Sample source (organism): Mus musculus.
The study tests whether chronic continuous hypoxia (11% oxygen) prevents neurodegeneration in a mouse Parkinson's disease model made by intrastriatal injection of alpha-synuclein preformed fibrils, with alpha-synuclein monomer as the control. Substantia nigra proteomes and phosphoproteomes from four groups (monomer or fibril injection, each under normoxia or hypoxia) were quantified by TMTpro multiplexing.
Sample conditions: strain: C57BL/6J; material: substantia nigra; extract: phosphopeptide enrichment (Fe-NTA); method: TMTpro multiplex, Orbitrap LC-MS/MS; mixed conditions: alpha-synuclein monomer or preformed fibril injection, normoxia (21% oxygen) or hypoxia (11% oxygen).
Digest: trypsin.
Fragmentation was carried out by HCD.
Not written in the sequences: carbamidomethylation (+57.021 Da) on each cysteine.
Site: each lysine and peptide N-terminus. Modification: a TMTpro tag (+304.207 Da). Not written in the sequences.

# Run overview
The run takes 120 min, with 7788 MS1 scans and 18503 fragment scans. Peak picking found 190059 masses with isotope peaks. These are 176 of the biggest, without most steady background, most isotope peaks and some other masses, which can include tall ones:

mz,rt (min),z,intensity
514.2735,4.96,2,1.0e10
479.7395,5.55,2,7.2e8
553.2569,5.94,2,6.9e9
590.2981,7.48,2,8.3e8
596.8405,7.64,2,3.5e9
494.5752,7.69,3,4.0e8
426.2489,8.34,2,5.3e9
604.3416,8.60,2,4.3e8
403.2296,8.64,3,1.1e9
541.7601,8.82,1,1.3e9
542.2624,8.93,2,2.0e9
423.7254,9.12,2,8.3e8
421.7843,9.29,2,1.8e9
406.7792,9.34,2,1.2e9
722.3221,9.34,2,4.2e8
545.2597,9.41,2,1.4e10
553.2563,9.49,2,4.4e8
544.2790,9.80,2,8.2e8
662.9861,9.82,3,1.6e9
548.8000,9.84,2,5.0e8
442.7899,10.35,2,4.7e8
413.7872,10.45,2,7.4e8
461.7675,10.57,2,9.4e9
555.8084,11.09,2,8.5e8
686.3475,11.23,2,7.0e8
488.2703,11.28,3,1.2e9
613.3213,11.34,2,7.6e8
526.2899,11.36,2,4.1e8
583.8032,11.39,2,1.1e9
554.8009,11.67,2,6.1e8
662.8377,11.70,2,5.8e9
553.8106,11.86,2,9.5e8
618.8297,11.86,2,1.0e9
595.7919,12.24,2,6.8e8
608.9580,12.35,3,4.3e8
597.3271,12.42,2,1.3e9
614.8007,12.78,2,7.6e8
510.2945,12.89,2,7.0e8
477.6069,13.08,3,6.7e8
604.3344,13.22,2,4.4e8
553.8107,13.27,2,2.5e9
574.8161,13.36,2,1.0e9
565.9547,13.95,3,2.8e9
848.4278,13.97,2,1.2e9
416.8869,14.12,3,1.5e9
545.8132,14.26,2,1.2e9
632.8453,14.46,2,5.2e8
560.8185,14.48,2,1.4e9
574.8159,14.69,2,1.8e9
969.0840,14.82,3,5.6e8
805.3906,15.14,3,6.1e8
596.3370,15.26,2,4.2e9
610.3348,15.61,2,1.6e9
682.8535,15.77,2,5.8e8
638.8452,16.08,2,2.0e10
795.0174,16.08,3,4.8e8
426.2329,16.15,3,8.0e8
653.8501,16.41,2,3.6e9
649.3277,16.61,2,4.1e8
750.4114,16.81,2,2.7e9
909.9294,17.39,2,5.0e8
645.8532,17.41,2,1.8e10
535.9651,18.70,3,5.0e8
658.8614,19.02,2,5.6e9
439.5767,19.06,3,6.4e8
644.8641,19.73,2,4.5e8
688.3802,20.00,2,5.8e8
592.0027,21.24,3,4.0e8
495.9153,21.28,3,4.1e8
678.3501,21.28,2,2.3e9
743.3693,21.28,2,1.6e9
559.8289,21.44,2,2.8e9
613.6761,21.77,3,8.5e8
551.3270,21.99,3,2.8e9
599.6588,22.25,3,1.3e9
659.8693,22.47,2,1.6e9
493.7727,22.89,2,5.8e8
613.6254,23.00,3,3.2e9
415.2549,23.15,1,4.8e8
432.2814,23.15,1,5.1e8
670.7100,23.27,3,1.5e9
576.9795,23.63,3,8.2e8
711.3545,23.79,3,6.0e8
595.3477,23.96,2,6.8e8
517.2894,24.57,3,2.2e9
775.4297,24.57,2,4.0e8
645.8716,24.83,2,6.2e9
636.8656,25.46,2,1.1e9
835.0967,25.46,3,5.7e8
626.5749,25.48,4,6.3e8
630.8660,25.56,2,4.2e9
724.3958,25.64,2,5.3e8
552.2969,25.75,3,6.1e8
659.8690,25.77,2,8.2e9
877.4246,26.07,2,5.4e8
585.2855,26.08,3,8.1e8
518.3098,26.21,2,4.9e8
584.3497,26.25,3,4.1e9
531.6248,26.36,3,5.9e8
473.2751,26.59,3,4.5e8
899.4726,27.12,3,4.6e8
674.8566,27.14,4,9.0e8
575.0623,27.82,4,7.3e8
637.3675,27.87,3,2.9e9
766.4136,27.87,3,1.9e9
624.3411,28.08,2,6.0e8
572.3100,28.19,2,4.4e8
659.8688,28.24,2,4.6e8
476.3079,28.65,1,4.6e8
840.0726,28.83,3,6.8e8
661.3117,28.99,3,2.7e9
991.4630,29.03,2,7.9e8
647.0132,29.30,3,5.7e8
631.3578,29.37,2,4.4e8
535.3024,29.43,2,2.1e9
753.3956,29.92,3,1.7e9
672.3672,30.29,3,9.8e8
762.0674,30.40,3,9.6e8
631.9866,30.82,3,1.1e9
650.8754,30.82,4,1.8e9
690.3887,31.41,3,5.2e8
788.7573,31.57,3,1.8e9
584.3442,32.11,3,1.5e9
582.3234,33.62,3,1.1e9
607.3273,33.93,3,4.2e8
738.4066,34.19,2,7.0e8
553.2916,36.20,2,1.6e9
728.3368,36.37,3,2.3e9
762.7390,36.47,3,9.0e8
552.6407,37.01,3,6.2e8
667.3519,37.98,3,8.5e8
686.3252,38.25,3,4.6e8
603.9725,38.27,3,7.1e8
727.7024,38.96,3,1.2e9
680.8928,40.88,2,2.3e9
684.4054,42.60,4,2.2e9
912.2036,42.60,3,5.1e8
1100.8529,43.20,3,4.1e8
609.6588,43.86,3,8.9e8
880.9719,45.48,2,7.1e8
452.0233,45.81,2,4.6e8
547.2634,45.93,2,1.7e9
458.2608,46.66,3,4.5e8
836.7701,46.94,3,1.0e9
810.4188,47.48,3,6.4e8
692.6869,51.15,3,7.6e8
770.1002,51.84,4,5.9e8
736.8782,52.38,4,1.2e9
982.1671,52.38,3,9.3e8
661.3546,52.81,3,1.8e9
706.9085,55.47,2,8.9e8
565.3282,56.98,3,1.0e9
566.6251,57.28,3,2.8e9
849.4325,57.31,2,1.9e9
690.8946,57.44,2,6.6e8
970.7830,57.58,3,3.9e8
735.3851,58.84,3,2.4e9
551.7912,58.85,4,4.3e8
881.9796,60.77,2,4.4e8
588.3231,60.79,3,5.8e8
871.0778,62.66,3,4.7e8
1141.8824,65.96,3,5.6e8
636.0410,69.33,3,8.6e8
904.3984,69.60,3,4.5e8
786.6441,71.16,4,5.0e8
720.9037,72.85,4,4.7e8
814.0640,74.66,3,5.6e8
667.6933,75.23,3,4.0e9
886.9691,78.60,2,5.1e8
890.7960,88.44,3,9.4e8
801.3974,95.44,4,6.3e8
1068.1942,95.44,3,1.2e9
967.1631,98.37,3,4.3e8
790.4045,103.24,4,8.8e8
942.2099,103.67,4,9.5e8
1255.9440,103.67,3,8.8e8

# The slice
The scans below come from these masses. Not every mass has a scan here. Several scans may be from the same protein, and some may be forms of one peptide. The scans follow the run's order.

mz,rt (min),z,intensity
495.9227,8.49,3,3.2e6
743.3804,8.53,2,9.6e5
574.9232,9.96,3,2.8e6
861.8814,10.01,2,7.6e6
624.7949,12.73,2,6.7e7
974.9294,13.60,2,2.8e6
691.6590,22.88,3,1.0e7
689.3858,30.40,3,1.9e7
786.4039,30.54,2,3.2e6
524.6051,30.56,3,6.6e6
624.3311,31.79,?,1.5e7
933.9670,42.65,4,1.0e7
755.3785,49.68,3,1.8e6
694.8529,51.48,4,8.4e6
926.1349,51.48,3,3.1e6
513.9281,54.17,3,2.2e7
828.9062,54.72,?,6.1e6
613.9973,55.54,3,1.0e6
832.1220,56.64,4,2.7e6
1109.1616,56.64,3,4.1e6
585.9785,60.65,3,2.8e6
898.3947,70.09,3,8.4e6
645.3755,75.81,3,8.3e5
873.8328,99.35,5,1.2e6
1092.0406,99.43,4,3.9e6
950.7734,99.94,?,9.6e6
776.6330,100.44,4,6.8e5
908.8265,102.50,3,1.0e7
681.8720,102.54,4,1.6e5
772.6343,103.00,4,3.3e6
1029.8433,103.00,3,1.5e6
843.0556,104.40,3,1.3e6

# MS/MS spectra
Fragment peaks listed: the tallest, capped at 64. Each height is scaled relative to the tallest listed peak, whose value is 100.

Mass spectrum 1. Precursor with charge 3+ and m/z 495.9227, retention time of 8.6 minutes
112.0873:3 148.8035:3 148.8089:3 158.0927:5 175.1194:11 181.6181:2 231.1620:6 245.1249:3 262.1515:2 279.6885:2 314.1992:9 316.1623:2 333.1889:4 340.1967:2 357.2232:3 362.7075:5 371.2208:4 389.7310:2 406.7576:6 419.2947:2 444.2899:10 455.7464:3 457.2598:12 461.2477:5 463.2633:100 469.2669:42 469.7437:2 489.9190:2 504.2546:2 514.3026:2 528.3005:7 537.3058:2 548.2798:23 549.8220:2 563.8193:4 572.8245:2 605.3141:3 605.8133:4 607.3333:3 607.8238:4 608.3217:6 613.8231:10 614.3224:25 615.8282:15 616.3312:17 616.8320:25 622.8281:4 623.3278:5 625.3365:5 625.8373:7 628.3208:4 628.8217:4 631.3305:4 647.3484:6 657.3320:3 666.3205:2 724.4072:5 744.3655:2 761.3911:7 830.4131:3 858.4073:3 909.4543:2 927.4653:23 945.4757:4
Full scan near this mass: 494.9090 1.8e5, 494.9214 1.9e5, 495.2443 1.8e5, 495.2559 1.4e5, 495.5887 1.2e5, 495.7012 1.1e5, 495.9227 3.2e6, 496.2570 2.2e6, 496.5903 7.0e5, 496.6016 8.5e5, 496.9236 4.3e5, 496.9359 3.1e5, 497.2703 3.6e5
Best candidate: RPS[Phospho]NVSQASR
Confidence: 99%
Also possible: -
Protein: Sodium channel protein type 2 subunit alpha (Scn2a, B1AWN6)
Fragment annotation: 112.0873 = immonium R-NH3, 158.0927 = y1-NH3, 175.1194 = y1, 231.1620 = b1 2+, 245.1249 = y2-NH3, 262.1515 = y2, 279.6885 = b2 2+, 314.1992 = b3-H3PO4 2+, 316.1623 = y3-NH3, 333.1889 = y3, 371.2208 = b4-H3PO4 2+, 461.2477 = y4, 463.2633 = precursor-H3PO4 3+, 469.7437 = b5 2+, 489.9190 = precursor-H2O 3+, 504.2546 = b6-H2O 2+, 528.3005 = b7-H3PO4 2+, 548.2798 = y5, 563.8193 = b8-H3PO4 2+, 607.3333 = b9-H3PO4 2+, 647.3484 = y6, 744.3655 = y7-NH3, 761.3911 = y7, 830.4131 = y8-H3PO4, 927.4653 = y9-H3PO4

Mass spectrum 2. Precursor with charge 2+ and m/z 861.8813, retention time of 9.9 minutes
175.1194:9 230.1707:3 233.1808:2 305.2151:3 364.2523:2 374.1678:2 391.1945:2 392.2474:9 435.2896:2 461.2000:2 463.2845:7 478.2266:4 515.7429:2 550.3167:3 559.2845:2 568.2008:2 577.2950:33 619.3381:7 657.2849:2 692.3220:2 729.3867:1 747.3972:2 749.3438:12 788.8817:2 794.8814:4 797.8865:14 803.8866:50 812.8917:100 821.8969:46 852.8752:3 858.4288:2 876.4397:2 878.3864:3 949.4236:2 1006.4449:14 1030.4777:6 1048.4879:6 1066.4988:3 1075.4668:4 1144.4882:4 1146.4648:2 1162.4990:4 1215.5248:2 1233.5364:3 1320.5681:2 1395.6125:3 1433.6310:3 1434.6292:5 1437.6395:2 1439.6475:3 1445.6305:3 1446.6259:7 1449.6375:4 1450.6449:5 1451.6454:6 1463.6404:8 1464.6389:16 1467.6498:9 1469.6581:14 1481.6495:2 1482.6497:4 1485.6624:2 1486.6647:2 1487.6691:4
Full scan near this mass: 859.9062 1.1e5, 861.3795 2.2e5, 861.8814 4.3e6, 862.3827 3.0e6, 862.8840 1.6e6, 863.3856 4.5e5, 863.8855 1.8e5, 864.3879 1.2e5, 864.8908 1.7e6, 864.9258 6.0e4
Best candidate: SASS[Phospho]GAEGDVSSER
Confidence: 99%
Also possible: -
Protein: D-aminoacyl-tRNA deacylase 1 (Dtd1, Q9DD18)
Fragment annotation: 175.1194 = y1, 305.2151 = cleaved tag, 364.2523 = a1, 374.1678 = y3-NH3, 391.1945 = y3, 392.2474 = b1, 435.2896 = a2, 461.2000 = y4-NH3, 463.2845 = b2, 478.2266 = y4, 550.3167 = b3, 559.2845 = y5-H2O, 577.2950 = y5, 619.3381 = b4-H3PO4, 692.3220 = y6, 747.3972 = b6-H3PO4, 749.3438 = y7, 812.8917 = precursor-H3PO4 2+, 852.8752 = precursor-H2O 2+, 876.4397 = b7-H3PO4, 878.3864 = y8, 949.4236 = y9, 1006.4449 = y10, 1048.4879 = b9-H3PO4, 1075.4668 = y11-H3PO4, 1146.4648 = b9, 1162.4990 = y12-H3PO4, 1233.5364 = y13-H3PO4

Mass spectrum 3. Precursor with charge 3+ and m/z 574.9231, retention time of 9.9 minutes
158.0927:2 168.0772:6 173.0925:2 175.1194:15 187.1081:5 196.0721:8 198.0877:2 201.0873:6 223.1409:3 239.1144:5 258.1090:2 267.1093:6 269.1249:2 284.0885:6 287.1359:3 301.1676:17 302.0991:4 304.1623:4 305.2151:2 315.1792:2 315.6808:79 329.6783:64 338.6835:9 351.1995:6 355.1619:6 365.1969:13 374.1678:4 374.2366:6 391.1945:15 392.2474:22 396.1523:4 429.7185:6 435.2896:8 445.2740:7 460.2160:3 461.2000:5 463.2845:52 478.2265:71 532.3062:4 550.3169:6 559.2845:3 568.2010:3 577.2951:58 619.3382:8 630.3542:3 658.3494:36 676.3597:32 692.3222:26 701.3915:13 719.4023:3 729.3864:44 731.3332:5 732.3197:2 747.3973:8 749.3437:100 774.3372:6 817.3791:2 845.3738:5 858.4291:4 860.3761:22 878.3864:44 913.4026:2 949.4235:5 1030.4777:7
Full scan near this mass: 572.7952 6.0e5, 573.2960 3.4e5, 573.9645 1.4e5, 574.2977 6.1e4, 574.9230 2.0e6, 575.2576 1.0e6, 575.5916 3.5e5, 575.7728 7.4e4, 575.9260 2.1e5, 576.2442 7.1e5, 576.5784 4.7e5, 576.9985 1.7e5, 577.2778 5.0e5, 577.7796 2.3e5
The same neutral mass as scan 2, in a different charge state and at about the same time. Shared peaks include scan 2's y1, y3, y4, y5, y6, y7, y8 and y9.
Best candidate: SASS[Phospho]GAEGDVSSER
Confidence: 95%
Also possible: SAS[Phospho]SGAEGDVSSER [5%]
These differ only in where the modification sits.
Protein: D-aminoacyl-tRNA deacylase 1 (Dtd1, Q9DD18)
Fragment annotation under the best match: 158.0927 = y1-NH3, 173.0925 = int(AE-CO), 175.1194 = y1, 187.1081 = int(VS), 201.0873 = int(AE), 258.1090 = int(GAE), 284.0885 = int(EGD-H2O), 287.1359 = y2-NH3, 302.0991 = int(EGD), 304.1623 = y2, 305.2151 = cleaved tag, 374.1678 = y3-NH3, 391.1945 = y3, 392.2474 = b1, 435.2896 = a2, 445.2740 = b2-H2O, 460.2160 = y4-H2O, 461.2000 = y4-NH3, 463.2845 = b2, 478.2265 = y4, 532.3062 = b3-H2O, 550.3169 = b3, 559.2845 = y5-H2O, 577.2951 = y5, 619.3382 = b4-H3PO4, 676.3597 = b5-H3PO4, 692.3222 = y6, 731.3332 = y7-H2O, 732.3197 = y7-NH3, 747.3973 = b6-H3PO4, 749.3437 = y7, 774.3372 = b5, 817.3791 = a6, 845.3738 = b6, 860.3761 = y8-H2O, 878.3864 = y8, 949.4235 = y9

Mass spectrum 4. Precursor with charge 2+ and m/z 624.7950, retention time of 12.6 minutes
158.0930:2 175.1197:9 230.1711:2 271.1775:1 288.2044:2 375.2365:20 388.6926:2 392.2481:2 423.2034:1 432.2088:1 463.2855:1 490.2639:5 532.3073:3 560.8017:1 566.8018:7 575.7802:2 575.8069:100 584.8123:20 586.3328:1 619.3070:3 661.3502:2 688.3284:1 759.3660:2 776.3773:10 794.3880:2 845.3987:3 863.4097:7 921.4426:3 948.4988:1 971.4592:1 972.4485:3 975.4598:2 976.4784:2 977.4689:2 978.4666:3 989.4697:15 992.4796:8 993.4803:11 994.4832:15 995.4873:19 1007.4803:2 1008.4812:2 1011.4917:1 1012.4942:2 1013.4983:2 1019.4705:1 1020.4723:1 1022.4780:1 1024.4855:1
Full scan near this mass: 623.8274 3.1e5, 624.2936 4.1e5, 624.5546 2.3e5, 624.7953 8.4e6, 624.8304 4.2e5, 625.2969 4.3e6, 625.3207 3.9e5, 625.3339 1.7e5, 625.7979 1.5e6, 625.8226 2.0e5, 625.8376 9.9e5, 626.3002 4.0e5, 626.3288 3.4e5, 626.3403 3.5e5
Best candidate: SAS[Phospho]EDSIR
Confidence: 99%
Also possible: -
Protein: Sodium channel protein type 2 subunit alpha (Scn2a, B1AWN6)
Fragment annotation: 158.0930 = y1-NH3, 175.1197 = y1, 271.1775 = y2-NH3, 288.2044 = y2, 375.2365 = y3, 392.2481 = b1, 463.2855 = b2, 490.2639 = y4, 532.3073 = b3-H3PO4, 575.8069 = precursor-H3PO4 2+, 619.3070 = y5, 661.3502 = b4-H3PO4, 688.3284 = y6-H3PO4, 759.3660 = y7-H3PO4, 776.3773 = b5-H3PO4, 863.4097 = b6-H3PO4

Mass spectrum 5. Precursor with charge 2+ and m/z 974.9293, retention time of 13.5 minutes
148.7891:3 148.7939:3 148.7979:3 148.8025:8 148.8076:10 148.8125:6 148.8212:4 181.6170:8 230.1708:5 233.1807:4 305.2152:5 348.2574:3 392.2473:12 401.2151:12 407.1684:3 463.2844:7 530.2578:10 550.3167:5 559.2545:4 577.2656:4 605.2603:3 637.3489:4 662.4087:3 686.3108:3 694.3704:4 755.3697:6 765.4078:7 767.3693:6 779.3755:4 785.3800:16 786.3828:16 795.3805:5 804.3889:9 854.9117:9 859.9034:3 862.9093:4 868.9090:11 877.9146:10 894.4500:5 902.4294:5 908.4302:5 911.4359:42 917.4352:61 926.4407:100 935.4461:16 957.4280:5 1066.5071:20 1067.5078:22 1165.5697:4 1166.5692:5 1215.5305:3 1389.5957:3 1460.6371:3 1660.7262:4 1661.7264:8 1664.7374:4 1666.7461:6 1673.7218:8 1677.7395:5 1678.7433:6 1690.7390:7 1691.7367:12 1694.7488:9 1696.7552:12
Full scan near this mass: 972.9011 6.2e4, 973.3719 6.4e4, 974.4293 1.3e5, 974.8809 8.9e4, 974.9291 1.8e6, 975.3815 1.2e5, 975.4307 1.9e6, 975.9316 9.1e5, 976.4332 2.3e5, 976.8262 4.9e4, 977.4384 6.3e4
Compared with scan 2, this peptide measures about 226.10 Da heavier. Shared peaks include that scan's b1, b2 and b3. Shifted by that mass: that scan's y1 to 401.2151 (y3 here).
Best candidate: SASSGAEGDVSS[Phospho]EREP
Confidence: 60%
Also possible: SASSGAEGDVS[Phospho]SEREP [40%]
These differ only in where the modification sits.
Protein: D-aminoacyl-tRNA deacylase 1 (Dtd1, Q9DD18)
Fragment annotation under the best match: 305.2152 = cleaved tag, 392.2473 = b1, 401.2151 = y3, 463.2844 = b2, 530.2578 = y4, 550.3167 = b3, 637.3489 = b4, 686.3108 = y6-H3PO4, 694.3704 = b5, 765.4078 = b6, 785.3800 = y7-H3PO4, 786.3828 = y7-H3PO4 iso1, 894.4500 = b7, 957.4280 = y9-H3PO4, 1066.5071 = b9, 1067.5078 = b9 iso1, 1165.5697 = b10, 1166.5692 = b10 iso1

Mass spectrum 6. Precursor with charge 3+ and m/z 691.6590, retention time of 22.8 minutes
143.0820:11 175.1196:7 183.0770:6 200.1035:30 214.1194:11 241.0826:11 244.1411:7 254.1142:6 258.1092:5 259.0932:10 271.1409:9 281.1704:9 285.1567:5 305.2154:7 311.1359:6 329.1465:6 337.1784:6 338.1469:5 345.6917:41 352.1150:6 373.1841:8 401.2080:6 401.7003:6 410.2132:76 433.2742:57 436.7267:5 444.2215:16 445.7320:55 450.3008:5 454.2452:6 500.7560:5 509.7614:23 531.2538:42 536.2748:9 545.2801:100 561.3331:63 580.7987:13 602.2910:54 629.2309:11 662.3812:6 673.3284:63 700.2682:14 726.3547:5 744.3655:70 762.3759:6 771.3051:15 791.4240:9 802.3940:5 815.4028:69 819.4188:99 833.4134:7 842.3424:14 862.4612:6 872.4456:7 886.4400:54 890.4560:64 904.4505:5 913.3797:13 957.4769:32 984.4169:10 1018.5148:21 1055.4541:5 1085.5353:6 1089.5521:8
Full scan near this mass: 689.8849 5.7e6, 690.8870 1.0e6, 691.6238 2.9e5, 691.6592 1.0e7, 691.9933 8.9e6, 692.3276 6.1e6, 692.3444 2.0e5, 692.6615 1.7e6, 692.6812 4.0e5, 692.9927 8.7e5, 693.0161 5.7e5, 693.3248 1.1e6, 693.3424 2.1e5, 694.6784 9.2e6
Best candidate: QQEEAQAAAAAASAES[Phospho]R
Confidence: 99%
Also possible: -
Protein: Sodium channel protein type 2 subunit alpha (Scn2a, B1AWN6)
Fragment annotation: 143.0820 = int(AA), 175.1196 = y1, 200.1035 = int(AQ), 214.1194 = int(AAA), 241.0826 = int(EE-H2O), 244.1411 = y2-H3PO4, 258.1092 = int(QE), 259.0932 = int(EE), 271.1409 = int(AQA), 285.1567 = int(AAAA), 305.2154 = cleaved tag, 311.1359 = int(EAQ-H2O), 329.1465 = int(EAQ), 373.1841 = y3-H3PO4, 433.2742 = b1, 444.2215 = y4-H3PO4, 531.2538 = y5-H3PO4, 561.3331 = b2, 602.2910 = y6-H3PO4, 629.2309 = y5, 662.3812 = a3, 673.3284 = y7-H3PO4, 700.2682 = y6, 744.3655 = y8-H3PO4, 771.3051 = y7, 791.4240 = a4, 802.3940 = b4-NH3, 815.4028 = y9-H3PO4, 819.4188 = b4, 842.3424 = y8, 862.4612 = a5, 872.4456 = b5-H2O, 886.4400 = y10-H3PO4, 890.4560 = b5, 913.3797 = y9, 957.4769 = y11-H3PO4, 984.4169 = y10, 1018.5148 = b6, 1055.4541 = y11, 1085.5353 = y12-H3PO4, 1089.5521 = b7

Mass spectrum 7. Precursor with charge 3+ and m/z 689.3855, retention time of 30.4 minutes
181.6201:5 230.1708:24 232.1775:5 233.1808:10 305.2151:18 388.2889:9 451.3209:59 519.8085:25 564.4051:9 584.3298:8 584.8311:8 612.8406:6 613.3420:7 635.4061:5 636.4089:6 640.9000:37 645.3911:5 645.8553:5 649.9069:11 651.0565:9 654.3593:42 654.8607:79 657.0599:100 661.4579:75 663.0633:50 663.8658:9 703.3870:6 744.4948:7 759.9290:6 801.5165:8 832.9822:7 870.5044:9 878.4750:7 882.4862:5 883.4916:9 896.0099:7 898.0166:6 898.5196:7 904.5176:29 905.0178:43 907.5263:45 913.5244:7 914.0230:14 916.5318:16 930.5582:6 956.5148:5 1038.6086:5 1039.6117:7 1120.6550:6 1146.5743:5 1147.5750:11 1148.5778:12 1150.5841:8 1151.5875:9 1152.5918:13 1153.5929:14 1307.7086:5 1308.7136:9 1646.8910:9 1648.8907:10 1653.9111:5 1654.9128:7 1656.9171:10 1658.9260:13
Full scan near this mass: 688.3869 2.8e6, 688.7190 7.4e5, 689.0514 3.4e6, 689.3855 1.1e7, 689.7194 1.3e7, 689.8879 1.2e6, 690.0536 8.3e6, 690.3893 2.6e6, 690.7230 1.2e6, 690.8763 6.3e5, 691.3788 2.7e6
Best candidate: GKEDEGT[Phospho]PIK
Confidence: 99%
Also possible: -
Protein: Sodium channel protein type 2 subunit alpha (Scn2a, B1AWN6)
Fragment annotation: 305.2151 = cleaved tag, 451.3209 = y1, 519.8085 = b4 2+, 564.4051 = y2, 584.3298 = b5 2+, 584.8311 = b5 2+ iso1, 612.8406 = b6 2+, 613.3420 = b6 2+ iso1, 654.3593 = b7-H3PO4 2+, 661.4579 = y3, 744.4948 = y4-H3PO4, 801.5165 = y5-H3PO4, 930.5582 = y6-H3PO4, 1038.6086 = b4, 1307.7086 = b7-H3PO4

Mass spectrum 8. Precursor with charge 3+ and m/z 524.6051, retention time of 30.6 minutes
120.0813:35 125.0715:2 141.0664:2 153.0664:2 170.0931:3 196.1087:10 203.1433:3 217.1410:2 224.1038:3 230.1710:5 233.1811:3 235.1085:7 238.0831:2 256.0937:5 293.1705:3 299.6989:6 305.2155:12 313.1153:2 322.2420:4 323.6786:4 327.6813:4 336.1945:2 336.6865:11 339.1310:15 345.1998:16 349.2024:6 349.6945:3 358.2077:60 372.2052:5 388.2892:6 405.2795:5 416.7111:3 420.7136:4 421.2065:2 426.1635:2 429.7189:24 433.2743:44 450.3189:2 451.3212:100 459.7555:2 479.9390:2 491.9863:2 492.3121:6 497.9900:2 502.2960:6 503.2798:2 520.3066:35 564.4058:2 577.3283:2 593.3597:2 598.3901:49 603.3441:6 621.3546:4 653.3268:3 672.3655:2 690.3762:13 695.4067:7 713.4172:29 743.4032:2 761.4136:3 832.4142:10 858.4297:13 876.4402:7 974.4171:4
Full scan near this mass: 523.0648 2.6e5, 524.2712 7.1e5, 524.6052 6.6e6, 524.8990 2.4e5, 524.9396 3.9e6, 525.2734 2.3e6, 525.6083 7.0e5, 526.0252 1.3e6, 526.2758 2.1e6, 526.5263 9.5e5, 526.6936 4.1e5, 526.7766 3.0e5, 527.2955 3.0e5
Best candidate: QSTS[Phospho]ADFK
Confidence: 98%
Also possible: -
Protein: Poly(A) binding protein, cytoplasmic 1-like 2A (Pabpc1l2a, A0ABA7IW68)
Fragment annotation: 120.0813 = immonium F, 299.6989 = y2 2+, 305.2155 = cleaved tag, 405.2795 = a1, 433.2743 = b1, 451.3212 = y1, 492.3121 = a2, 502.2960 = b2-H2O, 503.2798 = b2-NH3, 520.3066 = b2, 593.3597 = a3, 598.3901 = y2, 603.3441 = b3-H2O, 621.3546 = b3, 690.3762 = b4-H3PO4, 695.4067 = y3-H2O, 713.4172 = y3, 761.4136 = b5-H3PO4, 876.4402 = b6-H3PO4, 974.4171 = b6

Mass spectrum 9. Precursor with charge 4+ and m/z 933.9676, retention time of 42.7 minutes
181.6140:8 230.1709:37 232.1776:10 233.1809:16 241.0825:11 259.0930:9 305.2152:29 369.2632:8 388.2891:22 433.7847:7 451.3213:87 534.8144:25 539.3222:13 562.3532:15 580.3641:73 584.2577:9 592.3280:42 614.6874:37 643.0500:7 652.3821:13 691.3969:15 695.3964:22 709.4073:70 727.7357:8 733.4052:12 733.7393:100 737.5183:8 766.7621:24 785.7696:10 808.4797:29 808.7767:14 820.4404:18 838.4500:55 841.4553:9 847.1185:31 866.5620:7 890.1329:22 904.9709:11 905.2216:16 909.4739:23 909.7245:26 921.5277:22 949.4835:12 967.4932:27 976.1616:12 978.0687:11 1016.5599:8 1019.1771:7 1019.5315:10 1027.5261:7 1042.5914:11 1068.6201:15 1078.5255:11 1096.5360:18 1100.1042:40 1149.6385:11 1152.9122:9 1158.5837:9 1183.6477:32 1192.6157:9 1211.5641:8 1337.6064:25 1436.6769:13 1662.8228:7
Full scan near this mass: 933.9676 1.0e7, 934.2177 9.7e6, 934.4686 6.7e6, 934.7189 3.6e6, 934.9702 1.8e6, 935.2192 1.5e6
Best candidate: KESDDKPEIEDVGS[Phospho]DEEEEEK
Confidence: 99%
Also possible: -
Protein: Heat shock protein HSP 90-alpha (Hsp90aa1, P07901)
Fragment annotation: 241.0825 = int(EE-H2O), 259.0930 = int(EE), 305.2152 = cleaved tag, 369.2632 = b1 2+, 433.7847 = b2 2+, 451.3213 = y1, 534.8144 = b4 2+, 539.3222 = b6 3+, 562.3532 = y2-H2O, 580.3641 = y2, 584.2577 = int(PEIED), 592.3280 = b5 2+, 614.6874 = b8 3+, 652.3821 = b9 3+, 691.3969 = y3-H2O, 695.3964 = b10 3+, 709.4073 = y3, 733.7393 = b11 3+, 737.5183 = b1, 766.7621 = b12 3+, 785.7696 = b13 3+, 808.4797 = b6 2+, 820.4404 = y4-H2O, 838.4500 = y4, 866.5620 = b2, 909.4739 = precursor-H3PO4 4+, 909.7245 = precursor-H3PO4 4+ iso1, 921.5277 = b8 2+, 949.4835 = y5-H2O, 967.4932 = y5, 978.0687 = b9 2+, 1042.5914 = b10 2+, 1068.6201 = b4, 1078.5255 = y6-H2O, 1096.5360 = y6, 1100.1042 = b11 2+, 1149.6385 = b12 2+, 1183.6477 = b5, 1211.5641 = y7, 1337.6064 = y9-H3PO4, 1436.6769 = y10-H3PO4

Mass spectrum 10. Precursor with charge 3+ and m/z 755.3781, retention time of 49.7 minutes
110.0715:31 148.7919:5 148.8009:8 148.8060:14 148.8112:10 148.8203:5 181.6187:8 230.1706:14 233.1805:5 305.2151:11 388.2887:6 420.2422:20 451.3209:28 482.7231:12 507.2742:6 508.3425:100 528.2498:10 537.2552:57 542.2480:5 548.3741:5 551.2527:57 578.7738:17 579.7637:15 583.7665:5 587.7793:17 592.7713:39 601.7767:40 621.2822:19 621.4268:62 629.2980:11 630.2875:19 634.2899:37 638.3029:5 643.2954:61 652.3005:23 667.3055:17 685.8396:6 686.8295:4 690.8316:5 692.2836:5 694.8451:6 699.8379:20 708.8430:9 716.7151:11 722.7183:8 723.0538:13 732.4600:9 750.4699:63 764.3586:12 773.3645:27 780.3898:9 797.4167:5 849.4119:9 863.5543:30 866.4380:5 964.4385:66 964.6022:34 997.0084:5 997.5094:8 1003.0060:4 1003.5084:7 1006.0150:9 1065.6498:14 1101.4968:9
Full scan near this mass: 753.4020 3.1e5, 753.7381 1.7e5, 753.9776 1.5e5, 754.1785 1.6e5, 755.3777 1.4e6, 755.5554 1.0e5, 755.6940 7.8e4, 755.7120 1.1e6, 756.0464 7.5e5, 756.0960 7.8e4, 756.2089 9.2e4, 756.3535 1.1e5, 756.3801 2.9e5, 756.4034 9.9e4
Best candidate: DSCIS[Phospho]N[Deamidated]HTTIEIGK
Confidence: 90%
Also possible: -
Protein: Sodium channel protein type 2 subunit alpha (Scn2a, B1AWN6)
Fragment annotation: 110.0715 = immonium H, 305.2151 = cleaved tag, 420.2422 = b1, 451.3209 = y1, 507.2742 = b2, 508.3425 = y2, 551.2527 = b7-H3PO4 2+, 601.7767 = b8-H3PO4 2+, 621.4268 = y3, 652.3005 = b9-H3PO4 2+, 667.3055 = b3, 692.2836 = b9-H2O 2+, 708.8430 = b10-H3PO4 2+, 722.7183 = precursor-H3PO4 3+, 723.0538 = precursor-H3PO4 3+ iso1, 732.4600 = y4-H2O, 750.4699 = y4, 773.3645 = b11-H3PO4 2+, 780.3898 = b4, 849.4119 = b5-H3PO4, 863.5543 = y5, 964.4385 = b6-H3PO4, 964.6022 = y6, 1065.6498 = y7, 1101.4968 = b7-H3PO4

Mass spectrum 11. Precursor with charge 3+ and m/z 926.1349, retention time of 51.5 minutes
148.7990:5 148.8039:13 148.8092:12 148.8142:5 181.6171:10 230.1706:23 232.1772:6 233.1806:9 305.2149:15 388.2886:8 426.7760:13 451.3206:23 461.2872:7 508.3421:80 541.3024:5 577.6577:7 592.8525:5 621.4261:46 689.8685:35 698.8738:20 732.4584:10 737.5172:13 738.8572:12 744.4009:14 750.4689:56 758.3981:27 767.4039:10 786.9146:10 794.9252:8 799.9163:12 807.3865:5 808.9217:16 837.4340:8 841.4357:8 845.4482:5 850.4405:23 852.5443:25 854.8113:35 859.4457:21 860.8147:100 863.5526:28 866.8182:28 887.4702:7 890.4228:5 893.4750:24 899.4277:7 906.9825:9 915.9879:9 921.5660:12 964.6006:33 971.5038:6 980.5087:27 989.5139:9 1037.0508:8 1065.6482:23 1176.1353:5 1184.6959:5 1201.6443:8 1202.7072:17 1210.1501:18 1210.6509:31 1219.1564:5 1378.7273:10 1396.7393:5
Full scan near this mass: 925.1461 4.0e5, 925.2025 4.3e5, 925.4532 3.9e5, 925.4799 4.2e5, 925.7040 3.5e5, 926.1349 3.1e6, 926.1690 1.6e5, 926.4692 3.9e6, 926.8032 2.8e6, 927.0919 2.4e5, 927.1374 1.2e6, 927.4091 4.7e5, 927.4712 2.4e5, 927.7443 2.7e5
Against scan 10, this peptide measures about 512.27 Da heavier. Shared peaks include scan 10's y1, y2, y3, y4, y5 and y6.
Best candidate: KDSCIS[Phospho]N[Deamidated]HT[Phospho]TIEIGK
Confidence: 85%
Also possible: -
Protein: Sodium channel protein type 2 subunit alpha (Scn2a, B1AWN6)
Fragment annotation: 305.2149 = cleaved tag, 426.7760 = b2 2+, 451.3206 = y1, 461.2872 = b3-H2O 2+, 508.3421 = y2, 541.3024 = b4-H2O 2+, 592.8525 = y8-H3PO4 2+, 621.4261 = y3, 698.8738 = b7-H3PO4 2+, 732.4584 = y4-H2O, 737.5172 = b1, 738.8572 = b7-H2O 2+, 750.4689 = y4, 767.4039 = b8-H3PO4 2+, 807.3865 = b8-H2O 2+, 852.5443 = b2, 863.5526 = y5, 893.4750 = precursor-H3PO4 3+, 921.5660 = b3-H2O, 964.6006 = y6, 1184.6959 = y8-H3PO4, 1396.7393 = b7-H3PO4

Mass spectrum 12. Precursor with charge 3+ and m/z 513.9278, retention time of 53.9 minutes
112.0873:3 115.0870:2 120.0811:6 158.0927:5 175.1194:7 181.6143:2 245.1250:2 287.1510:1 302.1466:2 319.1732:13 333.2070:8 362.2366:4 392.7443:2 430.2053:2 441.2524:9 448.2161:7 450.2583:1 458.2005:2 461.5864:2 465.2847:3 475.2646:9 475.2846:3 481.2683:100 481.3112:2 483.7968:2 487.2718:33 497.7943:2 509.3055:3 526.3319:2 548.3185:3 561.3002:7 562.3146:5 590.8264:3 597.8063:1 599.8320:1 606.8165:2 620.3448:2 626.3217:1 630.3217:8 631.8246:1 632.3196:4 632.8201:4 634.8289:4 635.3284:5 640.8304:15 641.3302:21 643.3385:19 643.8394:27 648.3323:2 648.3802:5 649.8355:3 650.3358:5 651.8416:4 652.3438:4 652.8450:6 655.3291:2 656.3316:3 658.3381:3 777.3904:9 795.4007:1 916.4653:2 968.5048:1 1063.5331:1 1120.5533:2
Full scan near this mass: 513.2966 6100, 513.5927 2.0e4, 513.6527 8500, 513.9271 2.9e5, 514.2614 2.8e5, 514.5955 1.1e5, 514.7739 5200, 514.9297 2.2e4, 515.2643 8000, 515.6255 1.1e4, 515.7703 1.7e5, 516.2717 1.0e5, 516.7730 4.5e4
Best candidate: GFRFS[Phospho]LEGSR
Confidence: 99%
Also possible: -
Protein: Sodium channel protein type 2 subunit alpha (Scn2a, B1AWN6)
Fragment annotation: 112.0873 = immonium R-NH3, 120.0811 = immonium F, 158.0927 = y1-NH3, 175.1194 = y1, 245.1250 = y2-NH3, 302.1466 = y3-NH3, 319.1732 = y3, 333.2070 = b3 2+, 362.2366 = b1, 430.2053 = y4-H2O, 441.2524 = b5-H3PO4 2+, 448.2161 = y4, 481.2683 = precursor-H3PO4 3+, 481.3112 = a2, 497.7943 = b6-H3PO4 2+, 509.3055 = b2, 561.3002 = y5, 562.3146 = b7-H3PO4 2+, 590.8264 = b8-H3PO4 2+, 630.3217 = y6-H3PO4, 648.3802 = b3-NH3, 777.3904 = y7-H3PO4

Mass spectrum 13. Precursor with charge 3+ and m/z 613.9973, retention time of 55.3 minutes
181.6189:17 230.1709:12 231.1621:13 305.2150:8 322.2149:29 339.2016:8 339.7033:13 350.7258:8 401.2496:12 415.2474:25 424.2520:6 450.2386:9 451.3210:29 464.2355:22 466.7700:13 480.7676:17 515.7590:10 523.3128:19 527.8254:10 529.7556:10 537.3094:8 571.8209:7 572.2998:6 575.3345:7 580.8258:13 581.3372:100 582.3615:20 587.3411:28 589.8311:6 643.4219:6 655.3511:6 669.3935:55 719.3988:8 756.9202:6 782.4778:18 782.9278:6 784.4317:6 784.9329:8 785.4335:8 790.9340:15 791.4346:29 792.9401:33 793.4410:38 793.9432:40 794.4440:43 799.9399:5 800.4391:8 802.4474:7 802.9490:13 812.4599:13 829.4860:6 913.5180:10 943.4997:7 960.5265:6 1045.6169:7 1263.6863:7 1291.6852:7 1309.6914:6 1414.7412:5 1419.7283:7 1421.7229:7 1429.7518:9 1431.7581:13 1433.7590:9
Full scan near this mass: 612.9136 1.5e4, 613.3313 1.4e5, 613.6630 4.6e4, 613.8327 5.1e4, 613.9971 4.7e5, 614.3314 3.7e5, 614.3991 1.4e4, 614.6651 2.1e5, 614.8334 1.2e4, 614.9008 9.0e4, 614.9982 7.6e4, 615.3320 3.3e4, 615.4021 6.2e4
Best candidate: RLS[Phospho]GEMISMK
Confidence: 99%
Also possible: -
Protein: Potassium channel subfamily K member 13 (Kcnk13, Q8R1P5)
Fragment annotation: 231.1621 = b1 2+, 305.2150 = cleaved tag, 322.2149 = b3-H3PO4 2+, 350.7258 = b4-H3PO4 2+, 415.2474 = b5-H3PO4 2+, 451.3210 = y1, 464.2355 = b5 2+, 480.7676 = b6-H3PO4 2+, 529.7556 = b6 2+, 537.3094 = b7-H3PO4 2+, 580.8258 = b8-H3PO4 2+, 581.3372 = precursor-H3PO4 3+, 582.3615 = y2, 643.4219 = b3-H3PO4, 669.3935 = y3, 782.4778 = y4, 829.4860 = b5-H3PO4, 913.5180 = y5, 960.5265 = b6-H3PO4, 1291.6852 = b9-H3PO4

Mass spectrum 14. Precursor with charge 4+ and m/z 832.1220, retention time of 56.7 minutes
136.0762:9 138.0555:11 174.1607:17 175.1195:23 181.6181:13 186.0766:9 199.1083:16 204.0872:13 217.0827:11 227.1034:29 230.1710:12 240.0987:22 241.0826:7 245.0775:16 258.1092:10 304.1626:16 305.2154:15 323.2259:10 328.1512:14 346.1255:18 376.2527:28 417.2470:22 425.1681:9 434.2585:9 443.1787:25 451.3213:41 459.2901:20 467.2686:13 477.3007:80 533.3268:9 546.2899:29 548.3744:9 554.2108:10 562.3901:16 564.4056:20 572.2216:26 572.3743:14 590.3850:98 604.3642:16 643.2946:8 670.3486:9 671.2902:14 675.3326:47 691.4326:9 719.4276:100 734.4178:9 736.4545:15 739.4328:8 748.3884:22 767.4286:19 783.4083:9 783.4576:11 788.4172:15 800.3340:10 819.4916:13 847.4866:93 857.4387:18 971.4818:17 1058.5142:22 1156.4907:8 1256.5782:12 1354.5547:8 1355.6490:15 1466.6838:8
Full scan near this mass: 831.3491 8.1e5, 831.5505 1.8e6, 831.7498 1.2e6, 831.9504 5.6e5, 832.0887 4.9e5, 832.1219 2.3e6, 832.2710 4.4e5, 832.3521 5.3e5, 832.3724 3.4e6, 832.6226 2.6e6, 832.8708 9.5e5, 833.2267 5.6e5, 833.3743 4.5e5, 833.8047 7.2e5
Best candidate: ATLEQPETDEVEQVS[Phospho]ESNS[Phospho]IEELER
Confidence: 95%
Also possible: -
Protein: STE20-like serine/threonine-protein kinase (Slk, O54988)
Fragment annotation: 175.1195 = y1, 199.1083 = int(PE-CO), 217.0827 = int(TD), 227.1034 = int(PE), 240.0987 = int(EQ-H2O), 245.0775 = int(DE), 258.1092 = int(EQ), 304.1626 = y2, 305.2154 = cleaved tag, 328.1512 = int(PET), 346.1255 = int(ETD), 376.2527 = b1, 417.2470 = y3, 443.1787 = int(PETD), 459.2901 = b2-H2O, 477.3007 = b2, 546.2899 = y4, 562.3901 = a3, 572.2216 = int(PETDE), 572.3743 = b3-H2O, 590.3850 = b3, 671.2902 = int(PETDEV), 675.3326 = y5, 691.4326 = a4, 719.4276 = b4, 788.4172 = y6, 819.4916 = a5, 847.4866 = b5, 857.4387 = y7-H3PO4, 971.4818 = y8-H3PO4, 1058.5142 = y9-H3PO4, 1156.4907 = y9, 1354.5547 = y11-H3PO4

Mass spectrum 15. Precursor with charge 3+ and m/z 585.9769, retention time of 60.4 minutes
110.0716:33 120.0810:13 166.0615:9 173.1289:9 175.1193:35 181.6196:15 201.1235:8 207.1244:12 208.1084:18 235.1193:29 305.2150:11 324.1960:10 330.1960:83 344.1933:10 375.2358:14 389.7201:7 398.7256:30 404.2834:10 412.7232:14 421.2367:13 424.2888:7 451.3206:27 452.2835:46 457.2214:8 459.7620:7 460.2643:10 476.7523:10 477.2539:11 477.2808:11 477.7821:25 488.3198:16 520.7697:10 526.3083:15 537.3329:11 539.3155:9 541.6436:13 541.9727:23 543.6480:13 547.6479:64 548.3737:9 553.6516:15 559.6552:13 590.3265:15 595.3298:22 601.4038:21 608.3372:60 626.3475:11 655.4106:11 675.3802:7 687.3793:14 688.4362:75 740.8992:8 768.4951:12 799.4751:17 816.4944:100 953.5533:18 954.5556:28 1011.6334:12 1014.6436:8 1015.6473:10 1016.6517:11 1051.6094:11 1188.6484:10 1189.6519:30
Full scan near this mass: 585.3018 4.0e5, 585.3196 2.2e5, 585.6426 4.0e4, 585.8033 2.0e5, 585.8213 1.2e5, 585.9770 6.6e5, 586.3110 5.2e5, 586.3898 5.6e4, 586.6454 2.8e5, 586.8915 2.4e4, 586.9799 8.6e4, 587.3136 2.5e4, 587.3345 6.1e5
Best candidate: FSS[Phospho]PHQSLLSIR
Confidence: 98%
Also possible: -
Protein: Sodium channel protein type 2 subunit alpha (Scn2a, B1AWN6)
Fragment annotation: 110.0716 = immonium H, 120.0810 = immonium F, 175.1193 = y1, 305.2150 = cleaved tag, 375.2358 = y3, 424.2888 = a1, 452.2835 = b1, 477.2808 = y8 2+, 488.3198 = y4, 539.3155 = b2, 601.4038 = y5, 608.3372 = b3-H3PO4, 688.4362 = y6, 799.4751 = y7-NH3, 816.4944 = y7, 953.5533 = y8

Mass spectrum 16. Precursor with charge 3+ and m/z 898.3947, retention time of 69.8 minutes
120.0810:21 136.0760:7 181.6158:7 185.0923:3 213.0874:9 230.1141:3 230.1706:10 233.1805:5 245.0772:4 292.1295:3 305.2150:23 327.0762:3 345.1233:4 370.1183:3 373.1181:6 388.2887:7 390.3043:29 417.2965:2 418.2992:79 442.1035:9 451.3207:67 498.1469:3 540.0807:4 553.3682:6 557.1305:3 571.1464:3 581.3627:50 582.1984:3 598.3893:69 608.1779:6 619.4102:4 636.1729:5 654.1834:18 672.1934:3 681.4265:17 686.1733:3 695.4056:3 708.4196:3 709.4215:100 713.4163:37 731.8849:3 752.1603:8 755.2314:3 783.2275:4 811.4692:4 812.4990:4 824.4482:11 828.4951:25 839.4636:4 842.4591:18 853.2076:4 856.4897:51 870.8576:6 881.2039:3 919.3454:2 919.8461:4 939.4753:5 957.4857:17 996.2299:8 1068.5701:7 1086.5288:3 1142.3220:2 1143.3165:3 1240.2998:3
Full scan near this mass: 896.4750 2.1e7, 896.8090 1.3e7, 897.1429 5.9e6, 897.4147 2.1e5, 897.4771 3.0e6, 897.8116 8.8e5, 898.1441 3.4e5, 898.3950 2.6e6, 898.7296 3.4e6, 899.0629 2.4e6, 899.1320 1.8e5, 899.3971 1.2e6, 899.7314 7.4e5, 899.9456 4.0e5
Best candidate: IY[Phospho]HLPDAES[Phospho]DEDEDFK picked at isotope +2
Confidence: 70%
Also possible: -
Protein: Septin-2 (Septin2, P42208), if the peptide is right
Fragment annotation: 120.0810 = immonium F, 136.0760 = immonium Y, 185.0923 = int(PD-CO), 213.0874 = int(PD), 245.0772 = int(DE), 305.2150 = cleaved tag, 390.3043 = a1, 418.2992 = b1, 451.3207 = y1, 581.3627 = y2-NH3, 598.3893 = y2, 695.4056 = y3-H2O, 713.4163 = y3, 824.4482 = y4-H2O, 842.4591 = y4, 939.4753 = y5-H2O, 957.4857 = y5, 1086.5288 = y6

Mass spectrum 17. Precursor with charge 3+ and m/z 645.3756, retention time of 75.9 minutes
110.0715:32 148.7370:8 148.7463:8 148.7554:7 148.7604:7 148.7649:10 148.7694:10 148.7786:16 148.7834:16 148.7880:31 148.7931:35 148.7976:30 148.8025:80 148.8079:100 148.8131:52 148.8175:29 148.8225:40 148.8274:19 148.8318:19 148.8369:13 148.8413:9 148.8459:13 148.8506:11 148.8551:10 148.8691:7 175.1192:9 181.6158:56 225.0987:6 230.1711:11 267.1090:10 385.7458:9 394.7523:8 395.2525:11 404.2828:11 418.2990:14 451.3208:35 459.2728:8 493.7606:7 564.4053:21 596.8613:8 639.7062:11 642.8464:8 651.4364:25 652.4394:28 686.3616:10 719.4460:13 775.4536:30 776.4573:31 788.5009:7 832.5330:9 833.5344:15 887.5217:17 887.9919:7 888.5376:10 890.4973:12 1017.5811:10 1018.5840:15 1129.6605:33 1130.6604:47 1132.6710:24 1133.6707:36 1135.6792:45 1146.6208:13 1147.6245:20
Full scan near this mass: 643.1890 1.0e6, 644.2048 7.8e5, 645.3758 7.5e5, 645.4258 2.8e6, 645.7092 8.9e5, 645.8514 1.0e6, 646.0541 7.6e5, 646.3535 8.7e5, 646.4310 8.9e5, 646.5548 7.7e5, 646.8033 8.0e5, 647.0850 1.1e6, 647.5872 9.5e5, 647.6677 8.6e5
Best candidate: ILDEIEEHSIK
Confidence: 99%
Also possible: -
Protein: Septin-2 (Septin2, P42208)
Fragment annotation: 110.0715 = immonium H, 385.7458 = y4-H2O 2+, 394.7523 = y4 2+, 418.2990 = b1, 451.3208 = y1, 459.2728 = y5 2+, 564.4053 = y2, 639.7062 = precursor-NH3 3+, 651.4364 = y3, 775.4536 = b4, 788.5009 = y4, 888.5376 = b5, 1017.5811 = b6, 1146.6208 = b7

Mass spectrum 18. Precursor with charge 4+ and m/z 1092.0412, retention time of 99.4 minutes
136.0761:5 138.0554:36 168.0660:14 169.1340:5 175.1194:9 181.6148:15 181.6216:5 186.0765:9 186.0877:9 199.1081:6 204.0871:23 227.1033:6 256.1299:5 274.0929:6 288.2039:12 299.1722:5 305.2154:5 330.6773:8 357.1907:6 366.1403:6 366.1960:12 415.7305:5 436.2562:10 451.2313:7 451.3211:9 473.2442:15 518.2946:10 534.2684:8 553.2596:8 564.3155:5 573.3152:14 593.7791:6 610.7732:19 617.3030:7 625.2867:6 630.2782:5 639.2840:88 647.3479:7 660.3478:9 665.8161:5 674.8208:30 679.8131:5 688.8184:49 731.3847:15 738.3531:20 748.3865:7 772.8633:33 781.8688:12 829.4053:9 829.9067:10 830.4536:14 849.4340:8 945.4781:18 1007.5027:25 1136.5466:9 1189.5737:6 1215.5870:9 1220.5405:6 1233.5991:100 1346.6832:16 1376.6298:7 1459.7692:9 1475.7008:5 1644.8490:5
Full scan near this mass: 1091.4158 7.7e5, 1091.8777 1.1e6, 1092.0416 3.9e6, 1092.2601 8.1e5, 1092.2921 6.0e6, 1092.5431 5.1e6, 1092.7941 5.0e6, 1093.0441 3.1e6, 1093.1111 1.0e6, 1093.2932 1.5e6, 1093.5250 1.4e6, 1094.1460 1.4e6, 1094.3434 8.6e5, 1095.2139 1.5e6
Best candidate: MHSAVDCN[Deamidated]GVVS[Phospho]LVGGPSALTSPVGQLLPEGTTTETEIR
Confidence: 90%
Also possible: -
Protein: Sodium channel protein type 2 subunit alpha (Scn2a, B1AWN6)
Fragment annotation: 175.1194 = y1, 186.0877 = int(GQ), 199.1081 = int(PE-CO), 227.1033 = int(PE), 256.1299 = int(PSA), 288.2039 = y2, 299.1722 = int(GQL), 305.2154 = cleaved tag, 330.6773 = b3 2+, 357.1907 = b4-H2O 2+, 366.1403 = int(VVS[Phospho]), 366.1960 = b4 2+, 415.7305 = b5 2+, 436.2562 = b1, 473.2442 = b6 2+, 518.2946 = y4, 553.2596 = b7 2+, 573.3152 = b2, 610.7732 = b8 2+, 617.3030 = y11 2+, 630.2782 = b9-H2O 2+, 639.2840 = b9 2+, 660.3478 = b3, 679.8131 = b10-H2O 2+, 688.8184 = b10 2+, 731.3847 = b4, 738.3531 = b11 2+, 748.3865 = y6, 772.8633 = b12-H3PO4 2+, 829.4053 = b13-H3PO4 2+, 829.9067 = b13-H3PO4 2+ iso1, 830.4536 = b5, 849.4340 = y7, 945.4781 = b6, 1007.5027 = y9, 1136.5466 = y10, 1215.5870 = y11-H2O, 1220.5405 = b8, 1233.5991 = y11, 1346.6832 = y12, 1376.6298 = b10, 1459.7692 = y13, 1475.7008 = b11, 1644.8490 = y15

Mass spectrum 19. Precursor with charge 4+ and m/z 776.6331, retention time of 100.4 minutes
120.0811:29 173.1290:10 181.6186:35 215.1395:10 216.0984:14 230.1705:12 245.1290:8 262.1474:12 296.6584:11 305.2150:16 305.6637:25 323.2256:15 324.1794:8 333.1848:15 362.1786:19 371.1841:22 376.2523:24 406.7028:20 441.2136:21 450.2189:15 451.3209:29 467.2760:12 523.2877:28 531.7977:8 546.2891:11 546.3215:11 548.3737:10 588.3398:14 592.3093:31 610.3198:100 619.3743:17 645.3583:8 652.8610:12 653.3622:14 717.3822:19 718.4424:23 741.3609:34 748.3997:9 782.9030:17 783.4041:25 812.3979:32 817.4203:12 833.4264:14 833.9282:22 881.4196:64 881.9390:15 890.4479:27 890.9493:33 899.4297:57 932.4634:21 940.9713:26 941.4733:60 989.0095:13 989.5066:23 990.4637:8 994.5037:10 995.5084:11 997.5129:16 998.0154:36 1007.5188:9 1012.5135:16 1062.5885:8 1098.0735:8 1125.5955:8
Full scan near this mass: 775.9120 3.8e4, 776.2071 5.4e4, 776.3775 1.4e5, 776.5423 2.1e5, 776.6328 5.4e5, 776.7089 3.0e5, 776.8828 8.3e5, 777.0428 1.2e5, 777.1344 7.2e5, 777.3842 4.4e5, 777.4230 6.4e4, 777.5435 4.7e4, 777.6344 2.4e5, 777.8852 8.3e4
Best candidate: AM[Oxidation]SMASILTNTMEELEES[Phospho]RQK
Confidence: 99%
Also possible: -
Protein: Sodium channel protein type 2 subunit alpha (Scn2a, B1AWN6)
Fragment annotation: 215.1395 = int(LT), 216.0984 = int(TN), 305.2150 = cleaved tag, 376.2523 = b1, 451.3209 = y1, 467.2760 = y5-H3PO4 2+, 523.2877 = b2, 531.7977 = y6-H3PO4 2+, 546.3215 = b3-CH4SO, 588.3398 = y7-H3PO4 2+, 592.3093 = b3-H2O, 610.3198 = b3, 652.8610 = y8-H3PO4 2+, 653.3622 = y8-H3PO4 2+ iso1, 717.3822 = y9-H3PO4 2+, 741.3609 = b4, 748.3997 = b5-CH4SO, 782.9030 = y10-H3PO4 2+, 783.4041 = y10-H3PO4 2+ iso1, 812.3979 = b5, 833.4264 = y11-H3PO4 2+, 833.9282 = y11-H3PO4 2+ iso1, 881.4196 = b6-H2O, 890.4479 = y12-H3PO4 2+, 890.9493 = y12-H3PO4 2+ iso1, 899.4297 = b6, 940.9713 = y13-H3PO4 2+, 994.5037 = b7-H2O, 995.5084 = b7-H2O iso1, 997.5129 = y14-H3PO4 2+, 998.0154 = y14-H3PO4 2+ iso1, 1012.5135 = b7, 1062.5885 = y6-H3PO4, 1125.5955 = b8

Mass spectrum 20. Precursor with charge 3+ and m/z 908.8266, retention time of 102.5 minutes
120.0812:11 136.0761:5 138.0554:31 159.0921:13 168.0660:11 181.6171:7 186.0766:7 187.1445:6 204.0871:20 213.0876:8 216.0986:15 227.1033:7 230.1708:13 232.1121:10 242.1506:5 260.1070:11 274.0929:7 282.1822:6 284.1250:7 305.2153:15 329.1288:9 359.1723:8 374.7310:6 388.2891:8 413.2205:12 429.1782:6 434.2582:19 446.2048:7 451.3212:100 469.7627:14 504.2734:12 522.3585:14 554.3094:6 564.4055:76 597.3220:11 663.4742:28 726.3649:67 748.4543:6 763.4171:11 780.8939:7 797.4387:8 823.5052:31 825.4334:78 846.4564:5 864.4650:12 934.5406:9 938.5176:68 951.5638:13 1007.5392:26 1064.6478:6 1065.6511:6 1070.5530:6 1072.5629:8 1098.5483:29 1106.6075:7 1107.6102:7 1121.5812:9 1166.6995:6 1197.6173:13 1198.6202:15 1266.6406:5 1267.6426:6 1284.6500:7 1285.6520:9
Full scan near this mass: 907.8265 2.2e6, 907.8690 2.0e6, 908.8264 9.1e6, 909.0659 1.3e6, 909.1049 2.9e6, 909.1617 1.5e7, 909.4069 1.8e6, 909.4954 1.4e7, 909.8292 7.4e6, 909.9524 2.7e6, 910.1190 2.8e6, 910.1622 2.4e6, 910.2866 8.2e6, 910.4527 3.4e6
Best candidate: EYEVLCVSQFTLQCVLK
Confidence: 99%
Also possible: -
Protein: D-aminoacyl-tRNA deacylase 1 (Dtd1, Q9DD18)
Fragment annotation: 120.0812 = immonium F, 136.0761 = immonium Y, 216.0986 = int(SQ), 232.1121 = int(CV-CO), 242.1506 = int(LQ), 260.1070 = int(CV), 305.2153 = cleaved tag, 434.2582 = b1, 451.3212 = y1, 564.4055 = y2, 597.3220 = b2, 663.4742 = y3, 726.3649 = b3, 797.4387 = a4, 823.5052 = y4, 825.4334 = b4, 934.5406 = y5-NH3, 938.5176 = b5, 951.5638 = y5, 1064.6478 = y6, 1065.6511 = y6 iso1, 1070.5530 = a6, 1098.5483 = b6, 1197.6173 = b7, 1198.6202 = b7 iso1, 1266.6406 = b8-H2O, 1267.6426 = b8-H2O iso1, 1284.6500 = b8, 1285.6520 = b8 iso1

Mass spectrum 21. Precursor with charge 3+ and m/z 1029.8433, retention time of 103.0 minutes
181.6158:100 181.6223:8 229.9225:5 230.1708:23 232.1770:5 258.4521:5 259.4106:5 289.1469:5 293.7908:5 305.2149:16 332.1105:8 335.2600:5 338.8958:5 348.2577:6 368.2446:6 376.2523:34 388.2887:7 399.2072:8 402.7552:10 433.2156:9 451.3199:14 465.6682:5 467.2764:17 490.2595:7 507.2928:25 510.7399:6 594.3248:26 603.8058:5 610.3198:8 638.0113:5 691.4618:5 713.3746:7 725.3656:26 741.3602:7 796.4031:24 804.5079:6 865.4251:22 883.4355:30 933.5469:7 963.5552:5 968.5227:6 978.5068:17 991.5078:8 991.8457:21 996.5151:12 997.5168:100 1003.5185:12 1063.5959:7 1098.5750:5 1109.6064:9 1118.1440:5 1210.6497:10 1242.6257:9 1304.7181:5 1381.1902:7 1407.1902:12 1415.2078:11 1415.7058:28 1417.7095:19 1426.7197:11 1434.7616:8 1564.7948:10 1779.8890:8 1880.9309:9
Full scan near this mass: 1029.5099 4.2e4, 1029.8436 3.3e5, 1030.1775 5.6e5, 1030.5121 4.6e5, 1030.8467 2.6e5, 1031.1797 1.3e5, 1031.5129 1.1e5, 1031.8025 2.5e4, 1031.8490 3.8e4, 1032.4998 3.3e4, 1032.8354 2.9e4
Compared with scan 19, this peptide measures about 16.00 Da lighter. Shared peaks include scan 19's b1 and y1. Shifted by that mass: scan 19's b2 to 507.2928, b3 to 594.3248, b4 to 725.3656, b5 to 796.4031, b6 to 883.4355.
Best candidate: AMSMASILTNTMEELEES[Phospho]RQK
Confidence: 99%
Also possible: -
Protein: Sodium channel protein type 2 subunit alpha (Scn2a, B1AWN6)
Fragment annotation: 305.2149 = cleaved tag, 348.2577 = a1, 368.2446 = y3 2+, 376.2523 = b1, 402.7552 = y4-H3PO4 2+, 451.3199 = y1, 467.2764 = y5-H3PO4 2+, 507.2928 = b2, 594.3248 = b3, 725.3656 = b4, 796.4031 = b5, 804.5079 = y4-H3PO4, 865.4251 = b6-H2O, 883.4355 = b6, 933.5469 = y5-H3PO4, 968.5227 = a7, 978.5068 = b7-H2O, 996.5151 = b7, 997.5168 = y14-H3PO4 2+, 1109.6064 = b8, 1210.6497 = b9, 1304.7181 = y8-H3PO4, 1564.7948 = y10-H3PO4, 1779.8890 = y12-H3PO4, 1880.9309 = y13-H3PO4

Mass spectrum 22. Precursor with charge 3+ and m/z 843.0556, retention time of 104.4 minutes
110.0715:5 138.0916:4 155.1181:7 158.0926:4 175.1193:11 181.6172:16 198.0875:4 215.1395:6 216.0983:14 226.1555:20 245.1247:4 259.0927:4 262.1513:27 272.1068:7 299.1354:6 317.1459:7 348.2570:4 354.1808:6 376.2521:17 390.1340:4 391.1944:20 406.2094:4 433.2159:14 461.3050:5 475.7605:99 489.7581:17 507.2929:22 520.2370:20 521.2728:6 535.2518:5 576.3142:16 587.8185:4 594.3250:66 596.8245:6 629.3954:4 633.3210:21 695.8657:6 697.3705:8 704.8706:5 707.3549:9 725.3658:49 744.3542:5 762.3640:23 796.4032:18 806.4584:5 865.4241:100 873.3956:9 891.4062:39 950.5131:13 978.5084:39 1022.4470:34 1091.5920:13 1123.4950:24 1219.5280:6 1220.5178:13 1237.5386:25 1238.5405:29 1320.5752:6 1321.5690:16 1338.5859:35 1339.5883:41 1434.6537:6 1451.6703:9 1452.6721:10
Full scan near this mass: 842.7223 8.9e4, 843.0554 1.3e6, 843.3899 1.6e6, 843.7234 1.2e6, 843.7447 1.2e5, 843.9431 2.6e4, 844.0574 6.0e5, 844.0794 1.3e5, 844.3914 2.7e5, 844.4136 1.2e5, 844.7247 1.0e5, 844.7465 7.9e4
Relative to scan 21, the neutral mass is about 560.36 Da lighter. The peaks in common include that scan's b1, b2, b3, b4 and b5.
Best candidate: AMSMAS[Phospho]ILTNTMEELEESR
Confidence: 99%
Also possible: -
Protein: Sodium channel protein type 2 subunit alpha (Scn2a, B1AWN6)
Fragment annotation: 158.0926 = y1-NH3, 175.1193 = y1, 198.0875 = int(TN-H2O), 215.1395 = int(LT), 216.0983 = int(TN), 245.1247 = y2-NH3, 259.0927 = int(EE), 262.1513 = y2, 299.1354 = int(TNT-H2O), 317.1459 = int(TNT), 348.2570 = a1, 376.2521 = b1, 390.1340 = int(MEE), 391.1944 = y3, 507.2929 = b2, 520.2370 = y4, 576.3142 = b3-H2O, 594.3250 = b3, 633.3210 = y5, 697.3705 = a4, 707.3549 = b4-H2O, 725.3658 = b4, 744.3542 = y6-H2O, 762.3640 = y6, 796.4032 = b5, 865.4241 = b6-H3PO4, 873.3956 = y7-H2O, 891.4062 = y7, 978.5084 = b7-H3PO4, 1022.4470 = y8, 1091.5920 = b8-H3PO4, 1123.4950 = y9, 1219.5280 = y10-H2O, 1220.5178 = y10-NH3, 1237.5386 = y10, 1238.5405 = y10 iso1, 1320.5752 = y11-H2O, 1321.5690 = y11-NH3, 1338.5859 = y11, 1339.5883 = y11 iso1, 1434.6537 = y12-NH3, 1451.6703 = y12, 1452.6721 = y12 iso1

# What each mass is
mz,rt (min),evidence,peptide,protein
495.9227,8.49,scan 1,RPS[Phospho]NVSQASR,Scn2a
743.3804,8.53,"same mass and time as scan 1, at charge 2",RPS[Phospho]NVSQASR,Scn2a
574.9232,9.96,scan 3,SASS[Phospho]GAEGDVSSER (site uncertain),Dtd1
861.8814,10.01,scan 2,SASS[Phospho]GAEGDVSSER,Dtd1
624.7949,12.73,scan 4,SAS[Phospho]EDSIR,Scn2a
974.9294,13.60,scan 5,SASSGAEGDVSS[Phospho]EREP (site uncertain),Dtd1
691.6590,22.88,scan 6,QQEEAQAAAAAASAES[Phospho]R,Scn2a
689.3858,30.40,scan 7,GKEDEGT[Phospho]PIK,Scn2a
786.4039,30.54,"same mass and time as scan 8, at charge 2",QSTS[Phospho]ADFK,Pabpc1l2a
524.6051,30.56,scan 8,QSTS[Phospho]ADFK,Pabpc1l2a
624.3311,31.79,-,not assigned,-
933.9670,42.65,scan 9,KESDDKPEIEDVGS[Phospho]DEEEEEK,Hsp90aa1
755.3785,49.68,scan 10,DSCIS[Phospho]N[Deamidated]HTTIEIGK,Scn2a
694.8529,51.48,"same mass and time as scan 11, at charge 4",KDSCIS[Phospho]N[Deamidated]HT[Phospho]TIEIGK,Scn2a
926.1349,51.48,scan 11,KDSCIS[Phospho]N[Deamidated]HT[Phospho]TIEIGK,Scn2a
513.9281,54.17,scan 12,GFRFS[Phospho]LEGSR,Scn2a
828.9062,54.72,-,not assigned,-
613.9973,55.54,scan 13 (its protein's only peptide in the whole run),RLS[Phospho]GEMISMK,Kcnk13 (rests on one peptide)
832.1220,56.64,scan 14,ATLEQPETDEVEQVS[Phospho]ESNS[Phospho]IEELER,Slk
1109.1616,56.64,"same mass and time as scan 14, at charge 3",ATLEQPETDEVEQVS[Phospho]ESNS[Phospho]IEELER,Slk
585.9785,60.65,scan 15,FSS[Phospho]PHQSLLSIR,Scn2a
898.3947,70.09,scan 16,IY[Phospho]HLPDAES[Phospho]DEDEDFK picked at isotope +2 (uncertain),"Septin2, if the peptide is right"
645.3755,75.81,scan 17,ILDEIEEHSIK,Septin2
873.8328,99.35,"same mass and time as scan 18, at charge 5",MHSAVDCN[Deamidated]GVVS[Phospho]LVGGPSALTSPVGQLLPEGTTTETEIR,Scn2a
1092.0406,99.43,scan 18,MHSAVDCN[Deamidated]GVVS[Phospho]LVGGPSALTSPVGQLLPEGTTTETEIR,Scn2a
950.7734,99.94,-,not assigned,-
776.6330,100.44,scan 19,AM[Oxidation]SMASILTNTMEELEES[Phospho]RQK,Scn2a
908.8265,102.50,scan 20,EYEVLCVSQFTLQCVLK,Dtd1
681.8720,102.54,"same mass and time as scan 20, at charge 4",EYEVLCVSQFTLQCVLK,Dtd1
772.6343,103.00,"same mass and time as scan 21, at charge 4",AMSMASILTNTMEELEES[Phospho]RQK,Scn2a
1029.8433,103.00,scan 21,AMSMASILTNTMEELEES[Phospho]RQK,Scn2a
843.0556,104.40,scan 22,AMSMAS[Phospho]ILTNTMEELEESR,Scn2a

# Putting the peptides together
- Scans 1, 4, 6, 7, 10, 11, 12, 15, 18, 19, 21 and 22: 11 peptides of Sodium channel protein type 2 subunit alpha (Scn2a, B1AWN6). These scans cover residues 456-472, 526-533, 536-545, 552-563, 621-630, 644-682, 705-725, 1050-1064 and 1938-1947 of its 2006 residues.
- Scans 2, 3, 5 and 20: 3 peptides of D-aminoacyl-tRNA deacylase 1 (Dtd1, Q9DD18). These scans cover residues 71-87 and 194-209 of its 209 residues.